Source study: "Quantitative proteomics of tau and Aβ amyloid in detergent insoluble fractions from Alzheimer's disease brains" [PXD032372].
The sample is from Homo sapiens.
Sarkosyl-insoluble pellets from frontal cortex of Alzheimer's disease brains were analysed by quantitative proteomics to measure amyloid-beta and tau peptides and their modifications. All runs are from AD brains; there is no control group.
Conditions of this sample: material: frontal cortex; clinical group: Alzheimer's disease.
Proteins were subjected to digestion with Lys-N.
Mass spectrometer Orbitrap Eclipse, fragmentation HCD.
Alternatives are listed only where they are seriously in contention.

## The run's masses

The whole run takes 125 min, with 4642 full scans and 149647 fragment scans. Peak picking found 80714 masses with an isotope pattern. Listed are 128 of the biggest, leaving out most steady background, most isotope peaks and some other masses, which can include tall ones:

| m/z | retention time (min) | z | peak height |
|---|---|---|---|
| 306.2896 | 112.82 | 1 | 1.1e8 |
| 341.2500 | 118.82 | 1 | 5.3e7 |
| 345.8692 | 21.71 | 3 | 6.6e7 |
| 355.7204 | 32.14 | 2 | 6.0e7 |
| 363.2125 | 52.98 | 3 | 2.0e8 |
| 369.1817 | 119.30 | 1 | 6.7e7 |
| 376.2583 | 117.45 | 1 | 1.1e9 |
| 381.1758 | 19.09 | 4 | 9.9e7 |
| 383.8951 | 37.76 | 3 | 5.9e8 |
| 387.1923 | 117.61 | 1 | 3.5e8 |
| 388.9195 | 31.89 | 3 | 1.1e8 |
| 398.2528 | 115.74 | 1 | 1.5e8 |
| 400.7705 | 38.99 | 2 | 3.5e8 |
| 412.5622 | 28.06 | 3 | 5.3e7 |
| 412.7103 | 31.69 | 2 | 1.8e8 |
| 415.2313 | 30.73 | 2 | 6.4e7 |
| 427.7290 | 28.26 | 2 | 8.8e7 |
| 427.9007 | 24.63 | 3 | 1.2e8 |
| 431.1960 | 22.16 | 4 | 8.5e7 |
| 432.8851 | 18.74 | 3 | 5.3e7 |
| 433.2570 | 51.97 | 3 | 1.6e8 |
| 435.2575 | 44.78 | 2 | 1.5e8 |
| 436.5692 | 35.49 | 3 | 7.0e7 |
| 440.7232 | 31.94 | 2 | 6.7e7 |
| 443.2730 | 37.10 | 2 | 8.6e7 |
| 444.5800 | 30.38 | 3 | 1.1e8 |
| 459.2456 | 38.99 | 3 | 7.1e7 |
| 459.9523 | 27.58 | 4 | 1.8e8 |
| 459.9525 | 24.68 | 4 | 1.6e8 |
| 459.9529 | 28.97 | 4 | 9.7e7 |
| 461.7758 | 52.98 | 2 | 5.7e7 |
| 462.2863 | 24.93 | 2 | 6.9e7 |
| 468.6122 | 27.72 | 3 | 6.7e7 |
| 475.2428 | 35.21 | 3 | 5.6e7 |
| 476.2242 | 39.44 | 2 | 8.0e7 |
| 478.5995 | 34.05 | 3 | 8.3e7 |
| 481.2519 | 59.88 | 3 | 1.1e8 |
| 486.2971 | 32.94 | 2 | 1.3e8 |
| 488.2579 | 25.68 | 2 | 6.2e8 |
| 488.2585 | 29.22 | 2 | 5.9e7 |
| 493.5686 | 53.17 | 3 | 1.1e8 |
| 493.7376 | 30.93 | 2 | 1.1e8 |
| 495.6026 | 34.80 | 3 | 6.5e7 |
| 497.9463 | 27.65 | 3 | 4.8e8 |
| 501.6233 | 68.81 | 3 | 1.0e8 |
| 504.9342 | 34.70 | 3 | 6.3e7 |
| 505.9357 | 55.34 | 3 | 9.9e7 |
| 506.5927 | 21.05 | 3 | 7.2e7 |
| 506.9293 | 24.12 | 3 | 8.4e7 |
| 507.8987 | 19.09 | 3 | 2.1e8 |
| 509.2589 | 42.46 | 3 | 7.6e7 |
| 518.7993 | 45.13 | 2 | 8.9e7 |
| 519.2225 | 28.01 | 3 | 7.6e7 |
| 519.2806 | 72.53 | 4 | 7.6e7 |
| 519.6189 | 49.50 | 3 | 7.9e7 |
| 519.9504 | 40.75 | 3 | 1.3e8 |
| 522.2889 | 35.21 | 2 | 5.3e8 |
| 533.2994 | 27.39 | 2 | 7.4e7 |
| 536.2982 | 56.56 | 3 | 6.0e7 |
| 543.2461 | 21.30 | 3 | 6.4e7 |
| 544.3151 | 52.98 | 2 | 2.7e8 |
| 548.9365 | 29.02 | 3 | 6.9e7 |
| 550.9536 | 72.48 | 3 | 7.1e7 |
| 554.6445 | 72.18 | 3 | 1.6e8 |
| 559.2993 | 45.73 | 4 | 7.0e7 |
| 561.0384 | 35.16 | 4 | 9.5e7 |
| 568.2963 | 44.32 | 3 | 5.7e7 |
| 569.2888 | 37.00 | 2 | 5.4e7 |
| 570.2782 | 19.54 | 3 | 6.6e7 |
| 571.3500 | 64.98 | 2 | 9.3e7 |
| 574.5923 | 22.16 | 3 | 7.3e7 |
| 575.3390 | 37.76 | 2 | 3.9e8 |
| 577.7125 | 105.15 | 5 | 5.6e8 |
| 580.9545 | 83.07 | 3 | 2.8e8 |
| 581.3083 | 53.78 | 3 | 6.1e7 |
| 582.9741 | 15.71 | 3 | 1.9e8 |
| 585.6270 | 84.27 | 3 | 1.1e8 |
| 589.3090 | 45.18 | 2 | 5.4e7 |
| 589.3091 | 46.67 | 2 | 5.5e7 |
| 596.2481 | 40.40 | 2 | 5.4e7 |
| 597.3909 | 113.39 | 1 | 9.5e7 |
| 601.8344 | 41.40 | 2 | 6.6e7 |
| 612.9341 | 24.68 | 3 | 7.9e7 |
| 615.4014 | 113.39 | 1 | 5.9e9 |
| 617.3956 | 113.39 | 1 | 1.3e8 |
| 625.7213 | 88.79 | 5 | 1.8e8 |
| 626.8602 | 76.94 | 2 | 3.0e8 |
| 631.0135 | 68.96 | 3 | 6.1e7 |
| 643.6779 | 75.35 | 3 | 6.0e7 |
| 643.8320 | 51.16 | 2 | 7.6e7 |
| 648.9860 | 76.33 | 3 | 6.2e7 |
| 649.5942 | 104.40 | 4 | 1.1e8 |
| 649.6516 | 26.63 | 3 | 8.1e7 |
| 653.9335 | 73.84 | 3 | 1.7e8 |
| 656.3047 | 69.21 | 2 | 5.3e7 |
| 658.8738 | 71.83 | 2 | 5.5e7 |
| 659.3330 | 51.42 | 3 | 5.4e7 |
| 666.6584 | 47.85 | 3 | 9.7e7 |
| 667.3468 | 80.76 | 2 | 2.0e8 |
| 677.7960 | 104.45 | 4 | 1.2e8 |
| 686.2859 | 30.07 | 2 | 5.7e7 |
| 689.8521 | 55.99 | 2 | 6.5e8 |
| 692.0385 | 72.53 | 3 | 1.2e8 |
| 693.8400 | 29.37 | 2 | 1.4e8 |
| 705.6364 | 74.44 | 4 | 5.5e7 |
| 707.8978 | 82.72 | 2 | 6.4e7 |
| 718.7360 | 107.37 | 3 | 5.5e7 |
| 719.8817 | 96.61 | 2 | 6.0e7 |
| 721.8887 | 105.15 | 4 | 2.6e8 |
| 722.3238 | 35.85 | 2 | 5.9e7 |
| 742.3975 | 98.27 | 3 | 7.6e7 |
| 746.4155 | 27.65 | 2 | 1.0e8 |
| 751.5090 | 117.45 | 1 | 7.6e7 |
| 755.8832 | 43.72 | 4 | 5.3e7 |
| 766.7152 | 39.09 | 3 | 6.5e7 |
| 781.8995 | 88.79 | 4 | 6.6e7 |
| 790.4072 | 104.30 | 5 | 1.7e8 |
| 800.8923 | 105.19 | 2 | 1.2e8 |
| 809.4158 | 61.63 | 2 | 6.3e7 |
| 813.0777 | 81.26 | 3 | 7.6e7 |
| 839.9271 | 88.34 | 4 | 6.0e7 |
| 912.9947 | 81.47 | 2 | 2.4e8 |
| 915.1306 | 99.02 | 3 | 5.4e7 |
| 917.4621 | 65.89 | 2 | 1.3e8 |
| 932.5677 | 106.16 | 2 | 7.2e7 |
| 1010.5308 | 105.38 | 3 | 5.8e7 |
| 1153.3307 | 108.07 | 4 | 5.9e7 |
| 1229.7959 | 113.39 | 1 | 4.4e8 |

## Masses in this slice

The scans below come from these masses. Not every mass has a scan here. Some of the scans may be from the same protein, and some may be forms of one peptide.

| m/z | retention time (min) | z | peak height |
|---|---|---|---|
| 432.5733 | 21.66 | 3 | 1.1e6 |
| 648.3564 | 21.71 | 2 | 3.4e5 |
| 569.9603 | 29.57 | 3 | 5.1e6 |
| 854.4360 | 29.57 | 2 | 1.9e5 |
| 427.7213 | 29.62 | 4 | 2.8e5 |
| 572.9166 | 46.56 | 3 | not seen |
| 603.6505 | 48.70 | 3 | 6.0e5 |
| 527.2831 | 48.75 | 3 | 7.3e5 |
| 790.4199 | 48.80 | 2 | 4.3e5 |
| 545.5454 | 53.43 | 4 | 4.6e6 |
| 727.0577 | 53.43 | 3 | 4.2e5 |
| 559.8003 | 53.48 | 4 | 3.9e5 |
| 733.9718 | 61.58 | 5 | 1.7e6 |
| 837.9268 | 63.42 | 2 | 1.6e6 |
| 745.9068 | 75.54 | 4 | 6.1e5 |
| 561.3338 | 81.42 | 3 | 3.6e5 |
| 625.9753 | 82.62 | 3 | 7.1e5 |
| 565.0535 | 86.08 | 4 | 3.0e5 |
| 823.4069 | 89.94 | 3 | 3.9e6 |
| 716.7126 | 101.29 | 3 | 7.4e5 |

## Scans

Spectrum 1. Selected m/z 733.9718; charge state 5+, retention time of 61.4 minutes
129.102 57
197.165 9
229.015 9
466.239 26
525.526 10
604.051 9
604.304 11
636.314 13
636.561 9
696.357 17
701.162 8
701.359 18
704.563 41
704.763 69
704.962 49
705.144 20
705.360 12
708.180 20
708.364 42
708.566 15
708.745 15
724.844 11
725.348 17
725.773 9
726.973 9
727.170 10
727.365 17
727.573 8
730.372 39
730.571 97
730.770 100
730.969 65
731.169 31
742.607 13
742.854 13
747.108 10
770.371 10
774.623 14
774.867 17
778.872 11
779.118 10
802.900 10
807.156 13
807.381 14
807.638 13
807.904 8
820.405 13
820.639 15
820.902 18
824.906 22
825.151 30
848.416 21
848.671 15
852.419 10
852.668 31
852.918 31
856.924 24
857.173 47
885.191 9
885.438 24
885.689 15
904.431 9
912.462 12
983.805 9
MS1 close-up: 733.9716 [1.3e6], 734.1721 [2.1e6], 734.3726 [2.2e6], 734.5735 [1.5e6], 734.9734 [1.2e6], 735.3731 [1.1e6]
Assignment: KIQALQQQADEAEDRAQGLQRELDGERERRE
Chance of being right: 60%
Runners-up: none
Source protein: Tropomyosin alpha-4 chain (TPM4, P67936), if the peptide is right
Peaks accounted for: 730.770 = prec-NH3^5 13C, 730.571 = prec-NH3^5, 730.969 = prec-NH3^5 13C2, 730.372 = prec-H2O^5, 731.169 = prec-NH3^5 13C3, 466.239 = y_7++, 727.365 = b_13++, 636.314 = y_10-NH3++, 912.462 = b_24+++

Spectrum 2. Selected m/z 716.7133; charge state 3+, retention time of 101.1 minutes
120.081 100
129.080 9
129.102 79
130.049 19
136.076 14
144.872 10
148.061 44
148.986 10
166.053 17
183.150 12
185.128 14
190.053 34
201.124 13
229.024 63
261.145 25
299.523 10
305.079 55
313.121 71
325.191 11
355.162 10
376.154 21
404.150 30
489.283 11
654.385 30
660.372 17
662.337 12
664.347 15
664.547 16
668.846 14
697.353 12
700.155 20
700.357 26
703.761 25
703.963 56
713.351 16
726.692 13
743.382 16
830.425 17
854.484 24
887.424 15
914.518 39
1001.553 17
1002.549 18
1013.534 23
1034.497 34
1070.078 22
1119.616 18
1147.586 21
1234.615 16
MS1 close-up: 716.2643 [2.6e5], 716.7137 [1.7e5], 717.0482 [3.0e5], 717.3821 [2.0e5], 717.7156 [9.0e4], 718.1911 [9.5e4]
Assignment: KVNFPEN[+0.9840]GFLSPDKLSLLE
Chance of being right: 85%
Runners-up: none
Source protein: DnaJ homolog subfamily A member 1 (DNAJA1, P31689)
Peaks accounted for: 120.081 = Imm-F, 148.061 = y_1+, 914.518 = y_8+, 1034.497 = b_9+, 654.385 = int PDKLSL, 261.145 = y_2+, 1147.586 = b_10+, 130.049 = y_1-H2O+, 1002.549 = y_9+ 13C, 1001.553 = y_9+, 830.425 = y_15++, 1234.615 = b_11+, 887.424 = b_8+, 325.191 = b_3-NH3+, 489.283 = b_4+

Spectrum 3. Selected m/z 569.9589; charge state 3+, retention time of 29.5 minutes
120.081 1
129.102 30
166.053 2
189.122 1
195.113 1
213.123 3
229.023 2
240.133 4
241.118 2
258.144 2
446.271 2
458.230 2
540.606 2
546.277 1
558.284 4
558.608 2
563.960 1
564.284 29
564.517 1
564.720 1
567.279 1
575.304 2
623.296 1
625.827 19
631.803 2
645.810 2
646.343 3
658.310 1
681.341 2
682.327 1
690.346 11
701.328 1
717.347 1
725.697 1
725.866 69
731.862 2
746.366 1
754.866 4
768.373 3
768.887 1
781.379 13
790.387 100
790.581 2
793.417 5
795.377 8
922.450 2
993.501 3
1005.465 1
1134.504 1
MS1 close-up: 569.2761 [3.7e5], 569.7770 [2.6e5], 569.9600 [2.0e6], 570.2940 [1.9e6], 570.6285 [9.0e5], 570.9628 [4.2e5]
Assignment: KEAETRAEFAERTVA
Chance of being right: 99%
Runners-up: none
Source protein: Tropomyosin alpha-4 chain (TPM4, P67936)
Peaks accounted for: 790.387 = y_14++, 725.866 = y_13++, 564.284 = prec-NH3+++, 625.827 = y_11++, 781.379 = y_14-H2O++, 690.346 = y_12++, 793.417 = y_7+, 558.284 = y_5-NH3+, 240.133 = b_2-H2O+, 993.501 = y_9+, 646.343 = y_6+, 575.304 = y_5+, 258.144 = b_2+, 446.271 = y_4+, 631.803 = b_11++, 681.341 = y_12-H2O++, 241.118 = b_2-NH3+, 922.450 = y_8+, 458.230 = int AETR, 623.296 = b_11-NH3++, 567.279 = b_10++, 120.081 = Imm-F, 189.122 = y_2+, 717.347 = y_13-NH3++, 563.960 = prec-H2O+++

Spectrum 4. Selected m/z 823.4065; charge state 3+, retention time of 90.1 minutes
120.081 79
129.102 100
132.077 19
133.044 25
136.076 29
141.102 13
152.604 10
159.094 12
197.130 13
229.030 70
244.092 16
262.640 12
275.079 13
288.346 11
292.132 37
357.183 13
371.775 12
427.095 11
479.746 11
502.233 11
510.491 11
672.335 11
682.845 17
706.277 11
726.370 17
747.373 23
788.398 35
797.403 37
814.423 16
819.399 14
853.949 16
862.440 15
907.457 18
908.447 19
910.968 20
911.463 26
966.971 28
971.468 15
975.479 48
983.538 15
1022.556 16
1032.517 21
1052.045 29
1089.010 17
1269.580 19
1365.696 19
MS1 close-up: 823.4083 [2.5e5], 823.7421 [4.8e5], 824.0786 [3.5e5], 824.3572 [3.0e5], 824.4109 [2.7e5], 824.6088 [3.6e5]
Assignment: KEENVGLHQTLDQTLNELNC[+57.0215]I
Chance of being right: 90%
Runners-up: none
Source protein: Tropomyosin alpha-4 chain (TPM4, P67936)
Peaks accounted for: 975.479 = b_17++, 292.132 = y_2+, 797.403 = b_14++, 788.398 = b_14-H2O++, 966.971 = b_17-NH3++, 911.463 = b_16++ 13C, 133.044 = Imm-C(cam), 1032.517 = y_18-H2O++, 910.968 = b_16++, 907.457 = b_8+, 682.845 = b_12++, 853.949 = b_15++, 502.233 = y_4-NH3+

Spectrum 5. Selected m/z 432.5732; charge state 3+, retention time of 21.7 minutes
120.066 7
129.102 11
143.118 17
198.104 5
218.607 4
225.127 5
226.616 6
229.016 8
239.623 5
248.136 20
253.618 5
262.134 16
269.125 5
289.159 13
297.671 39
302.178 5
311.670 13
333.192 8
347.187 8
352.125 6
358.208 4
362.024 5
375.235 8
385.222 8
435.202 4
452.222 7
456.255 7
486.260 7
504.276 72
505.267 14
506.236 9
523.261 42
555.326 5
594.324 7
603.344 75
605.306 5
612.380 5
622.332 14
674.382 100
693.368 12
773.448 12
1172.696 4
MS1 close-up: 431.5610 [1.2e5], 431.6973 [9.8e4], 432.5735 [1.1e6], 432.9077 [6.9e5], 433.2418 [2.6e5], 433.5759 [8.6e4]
Assignment: KEHGAVAVERVT
Chance of being right: 99%
Runners-up: none
Source protein: NSFL1 cofactor p47 (NSFL1C, Q9UNZ2)
Peaks accounted for: 674.382 = y_6+, 603.344 = y_5+, 504.276 = y_4+, 523.261 = b_5+, 262.134 = b_5++, 622.332 = b_6+, 311.670 = b_6++, 693.368 = b_7+, 773.448 = y_7+, 506.236 = b_5-NH3+, 347.187 = b_7++, 375.235 = y_3+, 452.222 = b_4+, 456.255 = int AVER, 120.066 = y_1+, 486.260 = y_4-H2O+, 226.616 = b_4++, 253.618 = b_5-NH3++, 605.306 = b_6-NH3+, 198.104 = b_3++, 302.178 = y_5++, 435.202 = b_4-NH3+, 358.208 = y_3-NH3+

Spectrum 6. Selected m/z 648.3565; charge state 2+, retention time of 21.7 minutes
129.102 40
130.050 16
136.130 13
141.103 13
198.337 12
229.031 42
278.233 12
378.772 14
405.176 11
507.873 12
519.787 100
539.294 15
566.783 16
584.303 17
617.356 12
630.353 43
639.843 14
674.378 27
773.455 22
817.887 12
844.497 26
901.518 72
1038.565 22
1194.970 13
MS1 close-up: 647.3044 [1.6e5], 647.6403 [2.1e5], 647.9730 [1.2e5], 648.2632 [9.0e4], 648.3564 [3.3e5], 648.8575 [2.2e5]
Assignment: KEHGAVAVERVT
Chance of being right: 99%
Runners-up: none
Source protein: NSFL1 cofactor p47 (NSFL1C, Q9UNZ2)
Peaks accounted for: 519.787 = y_10++, 901.518 = y_9+, 674.378 = y_6+, 844.497 = y_8+, 1038.565 = y_10+, 773.455 = y_7+, 584.303 = y_11++, 539.294 = b_10++, 639.843 = prec-NH3++

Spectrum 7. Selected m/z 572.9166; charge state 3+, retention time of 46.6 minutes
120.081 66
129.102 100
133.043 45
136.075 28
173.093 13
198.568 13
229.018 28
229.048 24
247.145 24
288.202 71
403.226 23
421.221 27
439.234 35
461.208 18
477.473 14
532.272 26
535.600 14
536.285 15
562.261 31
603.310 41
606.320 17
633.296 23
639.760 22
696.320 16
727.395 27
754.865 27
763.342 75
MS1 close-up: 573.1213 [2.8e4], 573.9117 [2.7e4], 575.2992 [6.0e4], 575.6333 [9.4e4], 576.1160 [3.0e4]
Assignment: KFYPC[+57.0215]EEC[+57.0215]AEDLR
Chance of being right: 99%
Runners-up: none
Source protein: FAD-linked sulfhydryl oxidase ALR (GFER, P55789)
Peaks accounted for: 763.342 = y_6+, 288.202 = y_2+, 120.081 = Imm-F, 133.043 = Imm-C(cam), 603.310 = y_5+, 439.234 = b_3+, 136.075 = Imm-Y, 421.221 = b_3-H2O+, 532.272 = y_4+, 403.226 = y_3+, 639.760 = y_10++, 696.320 = b_5+, 536.285 = b_4+

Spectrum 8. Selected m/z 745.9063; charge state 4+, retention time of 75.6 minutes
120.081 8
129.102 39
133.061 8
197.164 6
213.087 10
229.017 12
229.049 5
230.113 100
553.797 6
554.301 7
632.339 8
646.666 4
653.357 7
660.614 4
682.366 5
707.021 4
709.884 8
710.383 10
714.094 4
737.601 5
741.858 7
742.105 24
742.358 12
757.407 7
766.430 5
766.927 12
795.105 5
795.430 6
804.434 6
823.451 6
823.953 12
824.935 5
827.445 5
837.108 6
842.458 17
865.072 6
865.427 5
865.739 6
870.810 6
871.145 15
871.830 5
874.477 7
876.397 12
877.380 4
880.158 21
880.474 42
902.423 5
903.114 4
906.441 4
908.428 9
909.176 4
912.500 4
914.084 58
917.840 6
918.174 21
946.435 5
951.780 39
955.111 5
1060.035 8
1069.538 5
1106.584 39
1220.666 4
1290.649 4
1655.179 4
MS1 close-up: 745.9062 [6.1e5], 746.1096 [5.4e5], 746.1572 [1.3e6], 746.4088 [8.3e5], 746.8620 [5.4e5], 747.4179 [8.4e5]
Assignment: KIRYESLTDPSKLDSGKELHINLIPN
Chance of being right: 90%
Runners-up: none
Source protein: Heat shock protein HSP 90-alpha (HSP90AA1, P07900)
Peaks accounted for: 230.113 = y_2+, 880.474 = y_16-H2O++, 1106.584 = b_9+, 880.158 = b_23+++, 842.458 = b_22+++, 823.953 = b_14++, 710.383 = b_12++ 13C, 213.087 = y_2-NH3+, 709.884 = b_12++, 133.061 = y_1+, 757.407 = b_13-H2O++, 554.301 = b_9++ 13C, 917.840 = b_24+++, 804.434 = b_21+++, 553.797 = b_9++, 766.430 = b_13++, 1290.649 = b_11+

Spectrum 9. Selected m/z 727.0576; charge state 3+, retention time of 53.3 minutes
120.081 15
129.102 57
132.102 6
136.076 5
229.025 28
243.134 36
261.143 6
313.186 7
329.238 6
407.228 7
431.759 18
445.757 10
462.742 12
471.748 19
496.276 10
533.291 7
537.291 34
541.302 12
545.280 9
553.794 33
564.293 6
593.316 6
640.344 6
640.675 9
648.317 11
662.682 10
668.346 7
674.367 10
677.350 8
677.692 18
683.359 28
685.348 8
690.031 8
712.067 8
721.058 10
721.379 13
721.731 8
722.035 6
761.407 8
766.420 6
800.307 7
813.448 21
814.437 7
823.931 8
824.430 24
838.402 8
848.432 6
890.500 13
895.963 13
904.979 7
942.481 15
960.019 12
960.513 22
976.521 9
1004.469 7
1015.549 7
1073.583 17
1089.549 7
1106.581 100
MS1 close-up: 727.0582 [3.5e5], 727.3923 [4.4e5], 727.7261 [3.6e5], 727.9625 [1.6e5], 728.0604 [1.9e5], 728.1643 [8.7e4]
Compared with scan 8, this peptide measures about 801.45 Da lighter. Shared peaks include that scan's b_9+, b_9++ and b_13++.
Assignment: KIRYESLTDPSKLDSGKEL
Chance of being right: 99%
Runners-up: none
Source protein: Heat shock protein HSP 90-alpha (HSP90AA1, P07900) (or a close relative)
Peaks accounted for: 1106.581 = b_9+, 243.134 = y_2-H2O+, 537.291 = y_10++, 553.794 = b_9++, 960.513 = b_17++ 13C, 1073.583 = y_10+, 895.963 = b_16++, 890.500 = b_7+, 721.379 = prec-NH3+++, 960.019 = b_17++, 648.317 = y_6+, 721.058 = prec-H2O+++, 445.757 = b_7++, 496.276 = b_8++, 545.280 = b_9-NH3++, 976.521 = y_9+, 761.407 = y_7+, 823.931 = b_14++, 533.291 = y_5+, 313.186 = int PSK, 1089.549 = b_9-NH3+, 1015.549 = b_18-H2O++, 132.102 = y_1+, 593.316 = b_10-H2O++, 766.420 = b_13++, 261.143 = y_2+, 136.076 = Imm-Y

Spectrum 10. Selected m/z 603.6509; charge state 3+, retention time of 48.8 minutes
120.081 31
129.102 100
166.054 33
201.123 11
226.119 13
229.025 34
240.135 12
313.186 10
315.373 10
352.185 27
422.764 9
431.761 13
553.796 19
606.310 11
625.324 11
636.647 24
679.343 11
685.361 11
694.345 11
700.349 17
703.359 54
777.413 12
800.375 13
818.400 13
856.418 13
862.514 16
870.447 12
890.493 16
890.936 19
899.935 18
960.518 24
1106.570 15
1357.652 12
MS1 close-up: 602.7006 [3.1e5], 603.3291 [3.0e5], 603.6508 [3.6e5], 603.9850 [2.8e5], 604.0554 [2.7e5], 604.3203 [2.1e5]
Against scan 9, the neutral mass is about 370.22 Da lighter. Shared peaks include that scan's b_7+, b_9+ and b_9++. Moved by the same mass, divided by the ion's charge: scan 9's y_9+ to 606.310 (y_6+ here), y_10+ to 703.359 (y_7+ here), y_10++ to 352.185 (y_7++ here).
Assignment: KIRYESLTDPSKLDSG
Chance of being right: 90%
Runners-up: none
Source protein: Heat shock protein HSP 90-alpha (HSP90AA1, P07900) (or a close relative)
Peaks accounted for: 703.359 = y_7+, 352.185 = y_7++, 553.796 = b_9++, 862.514 = a_7+, 890.493 = b_7+, 1106.570 = b_9+, 800.375 = y_8-H2O+, 818.400 = y_8+, 777.413 = b_6+, 606.310 = y_6+, 685.361 = y_7-H2O+, 313.186 = int PSK

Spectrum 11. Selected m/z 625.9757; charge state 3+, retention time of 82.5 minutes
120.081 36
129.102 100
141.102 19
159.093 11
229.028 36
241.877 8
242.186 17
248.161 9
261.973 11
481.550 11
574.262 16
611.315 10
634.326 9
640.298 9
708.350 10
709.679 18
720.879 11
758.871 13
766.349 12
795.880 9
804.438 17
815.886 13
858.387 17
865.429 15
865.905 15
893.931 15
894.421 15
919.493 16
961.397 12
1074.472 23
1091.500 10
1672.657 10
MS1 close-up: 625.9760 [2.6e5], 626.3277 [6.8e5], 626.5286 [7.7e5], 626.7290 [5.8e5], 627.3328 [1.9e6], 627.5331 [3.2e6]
Assignment: KC[+57.0215]GDLEEELKNVTNNL
Chance of being right: 90%
Runners-up: none
Source protein: Tropomyosin alpha-4 chain (TPM4, P67936)
Peaks accounted for: 1074.472 = b_9+, 574.262 = b_5+, 865.905 = y_15-NH3++, 815.886 = b_14++, 758.871 = b_13++, 961.397 = b_8+, 708.350 = b_12++

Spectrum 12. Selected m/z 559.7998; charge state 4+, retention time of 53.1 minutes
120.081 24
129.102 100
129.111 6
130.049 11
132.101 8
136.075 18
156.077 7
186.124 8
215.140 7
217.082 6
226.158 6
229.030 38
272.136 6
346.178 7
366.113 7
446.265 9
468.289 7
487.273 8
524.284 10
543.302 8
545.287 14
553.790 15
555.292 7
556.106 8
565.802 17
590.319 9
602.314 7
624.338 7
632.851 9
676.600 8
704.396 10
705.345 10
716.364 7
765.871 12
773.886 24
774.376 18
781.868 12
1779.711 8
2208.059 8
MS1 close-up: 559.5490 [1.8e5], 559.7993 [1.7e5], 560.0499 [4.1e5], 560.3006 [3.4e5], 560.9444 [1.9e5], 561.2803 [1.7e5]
Assignment: KIRYESLTDPSKLDSGK[+57.0215]EL
Chance of being right: 15%
Runners-up: KIRYESLTDPSKLDSGKE[+57.0215]L [15%]
The doubt is over which residue is modified.
Source protein: Heat shock protein HSP 90-alpha (HSP90AA1, P07900) (or a close relative), if the peptide is right
Peaks accounted for (best match): 773.886 = y_14++, 136.075 = Imm-Y, 565.802 = y_10++, 553.790 = b_9++, 545.287 = b_9-NH3++, 705.345 = y_6+, 590.319 = y_5+, 446.265 = y_3+, 132.101 = y_1+, 487.273 = b_8-H2O++, 555.292 = prec-H2O++++, 602.314 = b_10++, 129.111 = Imm-R

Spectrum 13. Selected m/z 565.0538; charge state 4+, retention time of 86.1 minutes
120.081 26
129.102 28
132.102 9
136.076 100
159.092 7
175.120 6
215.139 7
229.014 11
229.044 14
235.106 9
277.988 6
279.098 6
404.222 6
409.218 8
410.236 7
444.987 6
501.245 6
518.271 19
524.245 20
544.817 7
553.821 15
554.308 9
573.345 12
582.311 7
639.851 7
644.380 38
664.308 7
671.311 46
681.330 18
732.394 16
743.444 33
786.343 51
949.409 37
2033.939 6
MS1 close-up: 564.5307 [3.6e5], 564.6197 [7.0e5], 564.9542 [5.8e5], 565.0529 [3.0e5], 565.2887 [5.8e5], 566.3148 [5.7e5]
Assignment: KNVVHQLSVTLEDLYNGATR
Chance of being right: 90%
Runners-up: none
Source protein: DnaJ homolog subfamily A member 1 (DNAJA1, P31689)
Peaks accounted for: 136.076 = Imm-Y, 518.271 = y_5+, 681.330 = y_6+, 732.394 = b_13++, 553.821 = b_10++, 544.817 = b_10-H2O++, 664.308 = y_6-NH3+, 404.222 = y_4+, 501.245 = y_5-NH3+, 175.120 = y_1+
Another precursor seems to contribute: KTLVMAVYDFDRFS (3+), giving 409.218 = y_3+, 524.245 = y_4+, 573.345 = b_5+, 644.380 = b_6+, 671.311 = y_5+, 743.444 = b_7+, 786.343 = y_6+, 949.409 = y_7+

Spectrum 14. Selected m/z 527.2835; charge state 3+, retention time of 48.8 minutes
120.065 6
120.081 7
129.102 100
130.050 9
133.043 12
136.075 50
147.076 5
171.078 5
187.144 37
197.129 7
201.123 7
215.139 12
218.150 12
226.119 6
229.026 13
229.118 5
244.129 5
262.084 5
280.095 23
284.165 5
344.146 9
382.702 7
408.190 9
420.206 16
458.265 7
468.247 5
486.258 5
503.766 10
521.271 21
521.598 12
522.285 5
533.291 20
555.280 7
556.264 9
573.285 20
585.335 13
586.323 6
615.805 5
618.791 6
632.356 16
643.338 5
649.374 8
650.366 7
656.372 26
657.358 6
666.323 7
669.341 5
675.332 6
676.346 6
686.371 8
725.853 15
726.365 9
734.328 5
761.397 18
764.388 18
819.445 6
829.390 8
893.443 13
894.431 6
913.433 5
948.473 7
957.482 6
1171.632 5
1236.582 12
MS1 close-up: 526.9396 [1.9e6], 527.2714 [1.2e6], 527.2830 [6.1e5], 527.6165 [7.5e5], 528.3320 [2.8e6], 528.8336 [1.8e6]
Assignment: KQISQAYEVLSDAK
Chance of being right: 99%
Runners-up: none
Source protein: DnaJ homolog subfamily A member 1 (DNAJA1, P31689)
Peaks accounted for: 129.102 = y_1-H2O+, 136.075 = Imm-Y, 656.372 = b_6+, 521.271 = prec-H2O+++, 533.291 = y_5+, 761.397 = y_7+, 632.356 = y_6+, 420.206 = y_4+, 585.335 = b_5+, 521.598 = prec-NH3+++, 218.150 = y_2+, 726.365 = y_13++, 948.473 = b_8+, 201.123 = y_2-NH3+, 120.081 = b_2-H2O++, 819.445 = b_7+, 284.165 = b_5-H2O++
Another precursor seems to contribute: KTIDDLEDKLKC[+57.0215]T (3+), giving 120.065 = y_1+, 280.095 = y_2+, 408.190 = y_3+, 573.285 = b_5+, 686.371 = b_6+, 764.388 = y_6+

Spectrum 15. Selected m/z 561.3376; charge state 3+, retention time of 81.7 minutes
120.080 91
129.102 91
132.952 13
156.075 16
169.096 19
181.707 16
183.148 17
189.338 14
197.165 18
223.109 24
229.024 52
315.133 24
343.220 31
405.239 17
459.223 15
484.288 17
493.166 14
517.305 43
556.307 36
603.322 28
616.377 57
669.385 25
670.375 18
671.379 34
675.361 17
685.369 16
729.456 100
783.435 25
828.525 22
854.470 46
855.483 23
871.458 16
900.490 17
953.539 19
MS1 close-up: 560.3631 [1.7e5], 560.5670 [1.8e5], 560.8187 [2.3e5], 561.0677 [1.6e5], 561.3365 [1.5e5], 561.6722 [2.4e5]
Assignment: KEANLLNAVIVQRLT
Chance of being right: 99%
Runners-up: none
Source protein: NSFL1 cofactor p47 (NSFL1C, Q9UNZ2)
Peaks accounted for: 729.456 = y_6+, 616.377 = y_5+, 854.470 = b_8+, 517.305 = y_4+, 556.307 = b_5+, 783.435 = b_7+, 669.385 = b_6+, 828.525 = y_7+, 953.539 = b_9+

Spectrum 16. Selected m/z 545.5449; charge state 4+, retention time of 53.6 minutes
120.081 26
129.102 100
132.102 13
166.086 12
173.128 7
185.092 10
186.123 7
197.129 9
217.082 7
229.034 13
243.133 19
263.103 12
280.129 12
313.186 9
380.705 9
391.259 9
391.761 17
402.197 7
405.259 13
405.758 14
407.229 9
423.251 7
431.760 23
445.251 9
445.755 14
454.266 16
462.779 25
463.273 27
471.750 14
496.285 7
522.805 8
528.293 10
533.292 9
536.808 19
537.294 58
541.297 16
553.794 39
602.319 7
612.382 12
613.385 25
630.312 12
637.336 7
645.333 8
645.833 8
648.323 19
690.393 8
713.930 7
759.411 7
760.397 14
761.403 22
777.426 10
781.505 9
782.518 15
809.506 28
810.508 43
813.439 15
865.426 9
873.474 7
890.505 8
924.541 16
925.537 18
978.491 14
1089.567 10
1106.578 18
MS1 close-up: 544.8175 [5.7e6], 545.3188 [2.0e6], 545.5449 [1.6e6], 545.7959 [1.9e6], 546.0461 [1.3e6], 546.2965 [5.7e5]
The same neutral mass as scan 9, in a different charge state and at about the same time. Shared peaks include scan 9's b_8++, b_9+, b_9++, y_1+, y_5+, y_6+, y_7+ and y_10++.
Assignment: KIRYESLTDPSKLDSGKEL
Chance of being right: 99%
Runners-up: none
Source protein: Heat shock protein HSP 90-alpha (HSP90AA1, P07900) (or a close relative)
Peaks accounted for: 537.294 = y_10++, 553.794 = b_9++, 761.403 = y_7+, 243.133 = y_2-H2O+, 648.323 = y_6+, 1106.578 = b_9+, 541.297 = prec-NH3++++, 760.397 = b_6-NH3+, 445.755 = b_7++, 132.102 = y_1+, 630.312 = y_6-H2O+, 777.426 = b_6+, 528.293 = y_10-H2O++, 1089.567 = b_9-NH3+, 533.292 = y_5+, 313.186 = int PSK, 380.705 = b_6-NH3++, 445.251 = y_8++, 645.833 = b_11++, 690.393 = b_5+, 645.333 = y_12++, 890.505 = b_7+, 496.285 = b_8++, 602.319 = b_10++, 759.411 = b_6-H2O+, 873.474 = b_7-NH3+, 402.197 = int SGKE

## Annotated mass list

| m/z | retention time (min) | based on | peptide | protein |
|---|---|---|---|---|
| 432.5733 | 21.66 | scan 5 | KEHGAVAVERVT | NSFL1C |
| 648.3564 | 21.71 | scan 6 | KEHGAVAVERVT | NSFL1C |
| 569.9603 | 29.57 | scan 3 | KEAETRAEFAERTVA | TPM4 |
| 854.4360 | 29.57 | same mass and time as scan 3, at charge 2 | KEAETRAEFAERTVA | TPM4 |
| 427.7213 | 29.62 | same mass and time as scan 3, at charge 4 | KEAETRAEFAERTVA | TPM4 |
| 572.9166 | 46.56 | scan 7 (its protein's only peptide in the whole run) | KFYPC[+57.0215]EEC[+57.0215]AEDLR | GFER (rests on one peptide) |
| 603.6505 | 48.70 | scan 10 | KIRYESLTDPSKLDSG | HSP90AA1 (or a close relative) |
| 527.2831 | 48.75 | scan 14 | KQISQAYEVLSDAK | DNAJA1 |
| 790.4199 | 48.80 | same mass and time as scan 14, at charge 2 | KQISQAYEVLSDAK | DNAJA1 |
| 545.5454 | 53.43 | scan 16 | KIRYESLTDPSKLDSGKEL | HSP90AA1 (or a close relative) |
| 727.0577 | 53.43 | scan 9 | KIRYESLTDPSKLDSGKEL | HSP90AA1 (or a close relative) |
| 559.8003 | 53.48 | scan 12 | KIRYESLTDPSKLDSGK[+57.0215]EL (only a guess) | HSP90AA1 (or a close relative), if the peptide is right |
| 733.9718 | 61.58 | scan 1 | KIQALQQQADEAEDRAQGLQRELDGERERRE (uncertain) | TPM4, if the peptide is right |
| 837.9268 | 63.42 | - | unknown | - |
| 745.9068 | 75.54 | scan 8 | KIRYESLTDPSKLDSGKELHINLIPN | HSP90AA1 |
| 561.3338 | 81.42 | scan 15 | KEANLLNAVIVQRLT | NSFL1C |
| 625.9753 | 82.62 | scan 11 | KC[+57.0215]GDLEEELKNVTNNL | TPM4 |
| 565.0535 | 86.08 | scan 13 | KNVVHQLSVTLEDLYNGATR | DNAJA1 |
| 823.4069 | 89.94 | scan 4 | KEENVGLHQTLDQTLNELNC[+57.0215]I | TPM4 |
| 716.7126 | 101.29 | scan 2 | KVNFPEN[+0.9840]GFLSPDKLSLLE | DNAJA1 |

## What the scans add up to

- Scans 2, 13 and 14: 3 peptides of DnaJ homolog subfamily A member 1 (DNAJA1, P31689). These scans cover residues 46-59, 105-124 and 325-343 of its 397 residues.
- Scans 3, 4 and 11: 3 peptides of Tropomyosin alpha-4 chain (TPM4, P67936). These scans cover residues 153-168, 197-211 and 228-248 of its 248 residues. Scan 1 may belong here too.
- Scans 5, 6 and 15: 2 peptides of NSFL1 cofactor p47 (NSFL1C, Q9UNZ2). These scans cover residues 127-138 and 356-370 of its 370 residues.
- Scans 8, 9, 10 and 16: 3 peptides of Heat shock protein HSP 90-alpha (HSP90AA1, P07900). These scans cover residues 58-83 of its 732 residues. 2 of the peptides could also come from a close relative. Scan 12 may belong here too.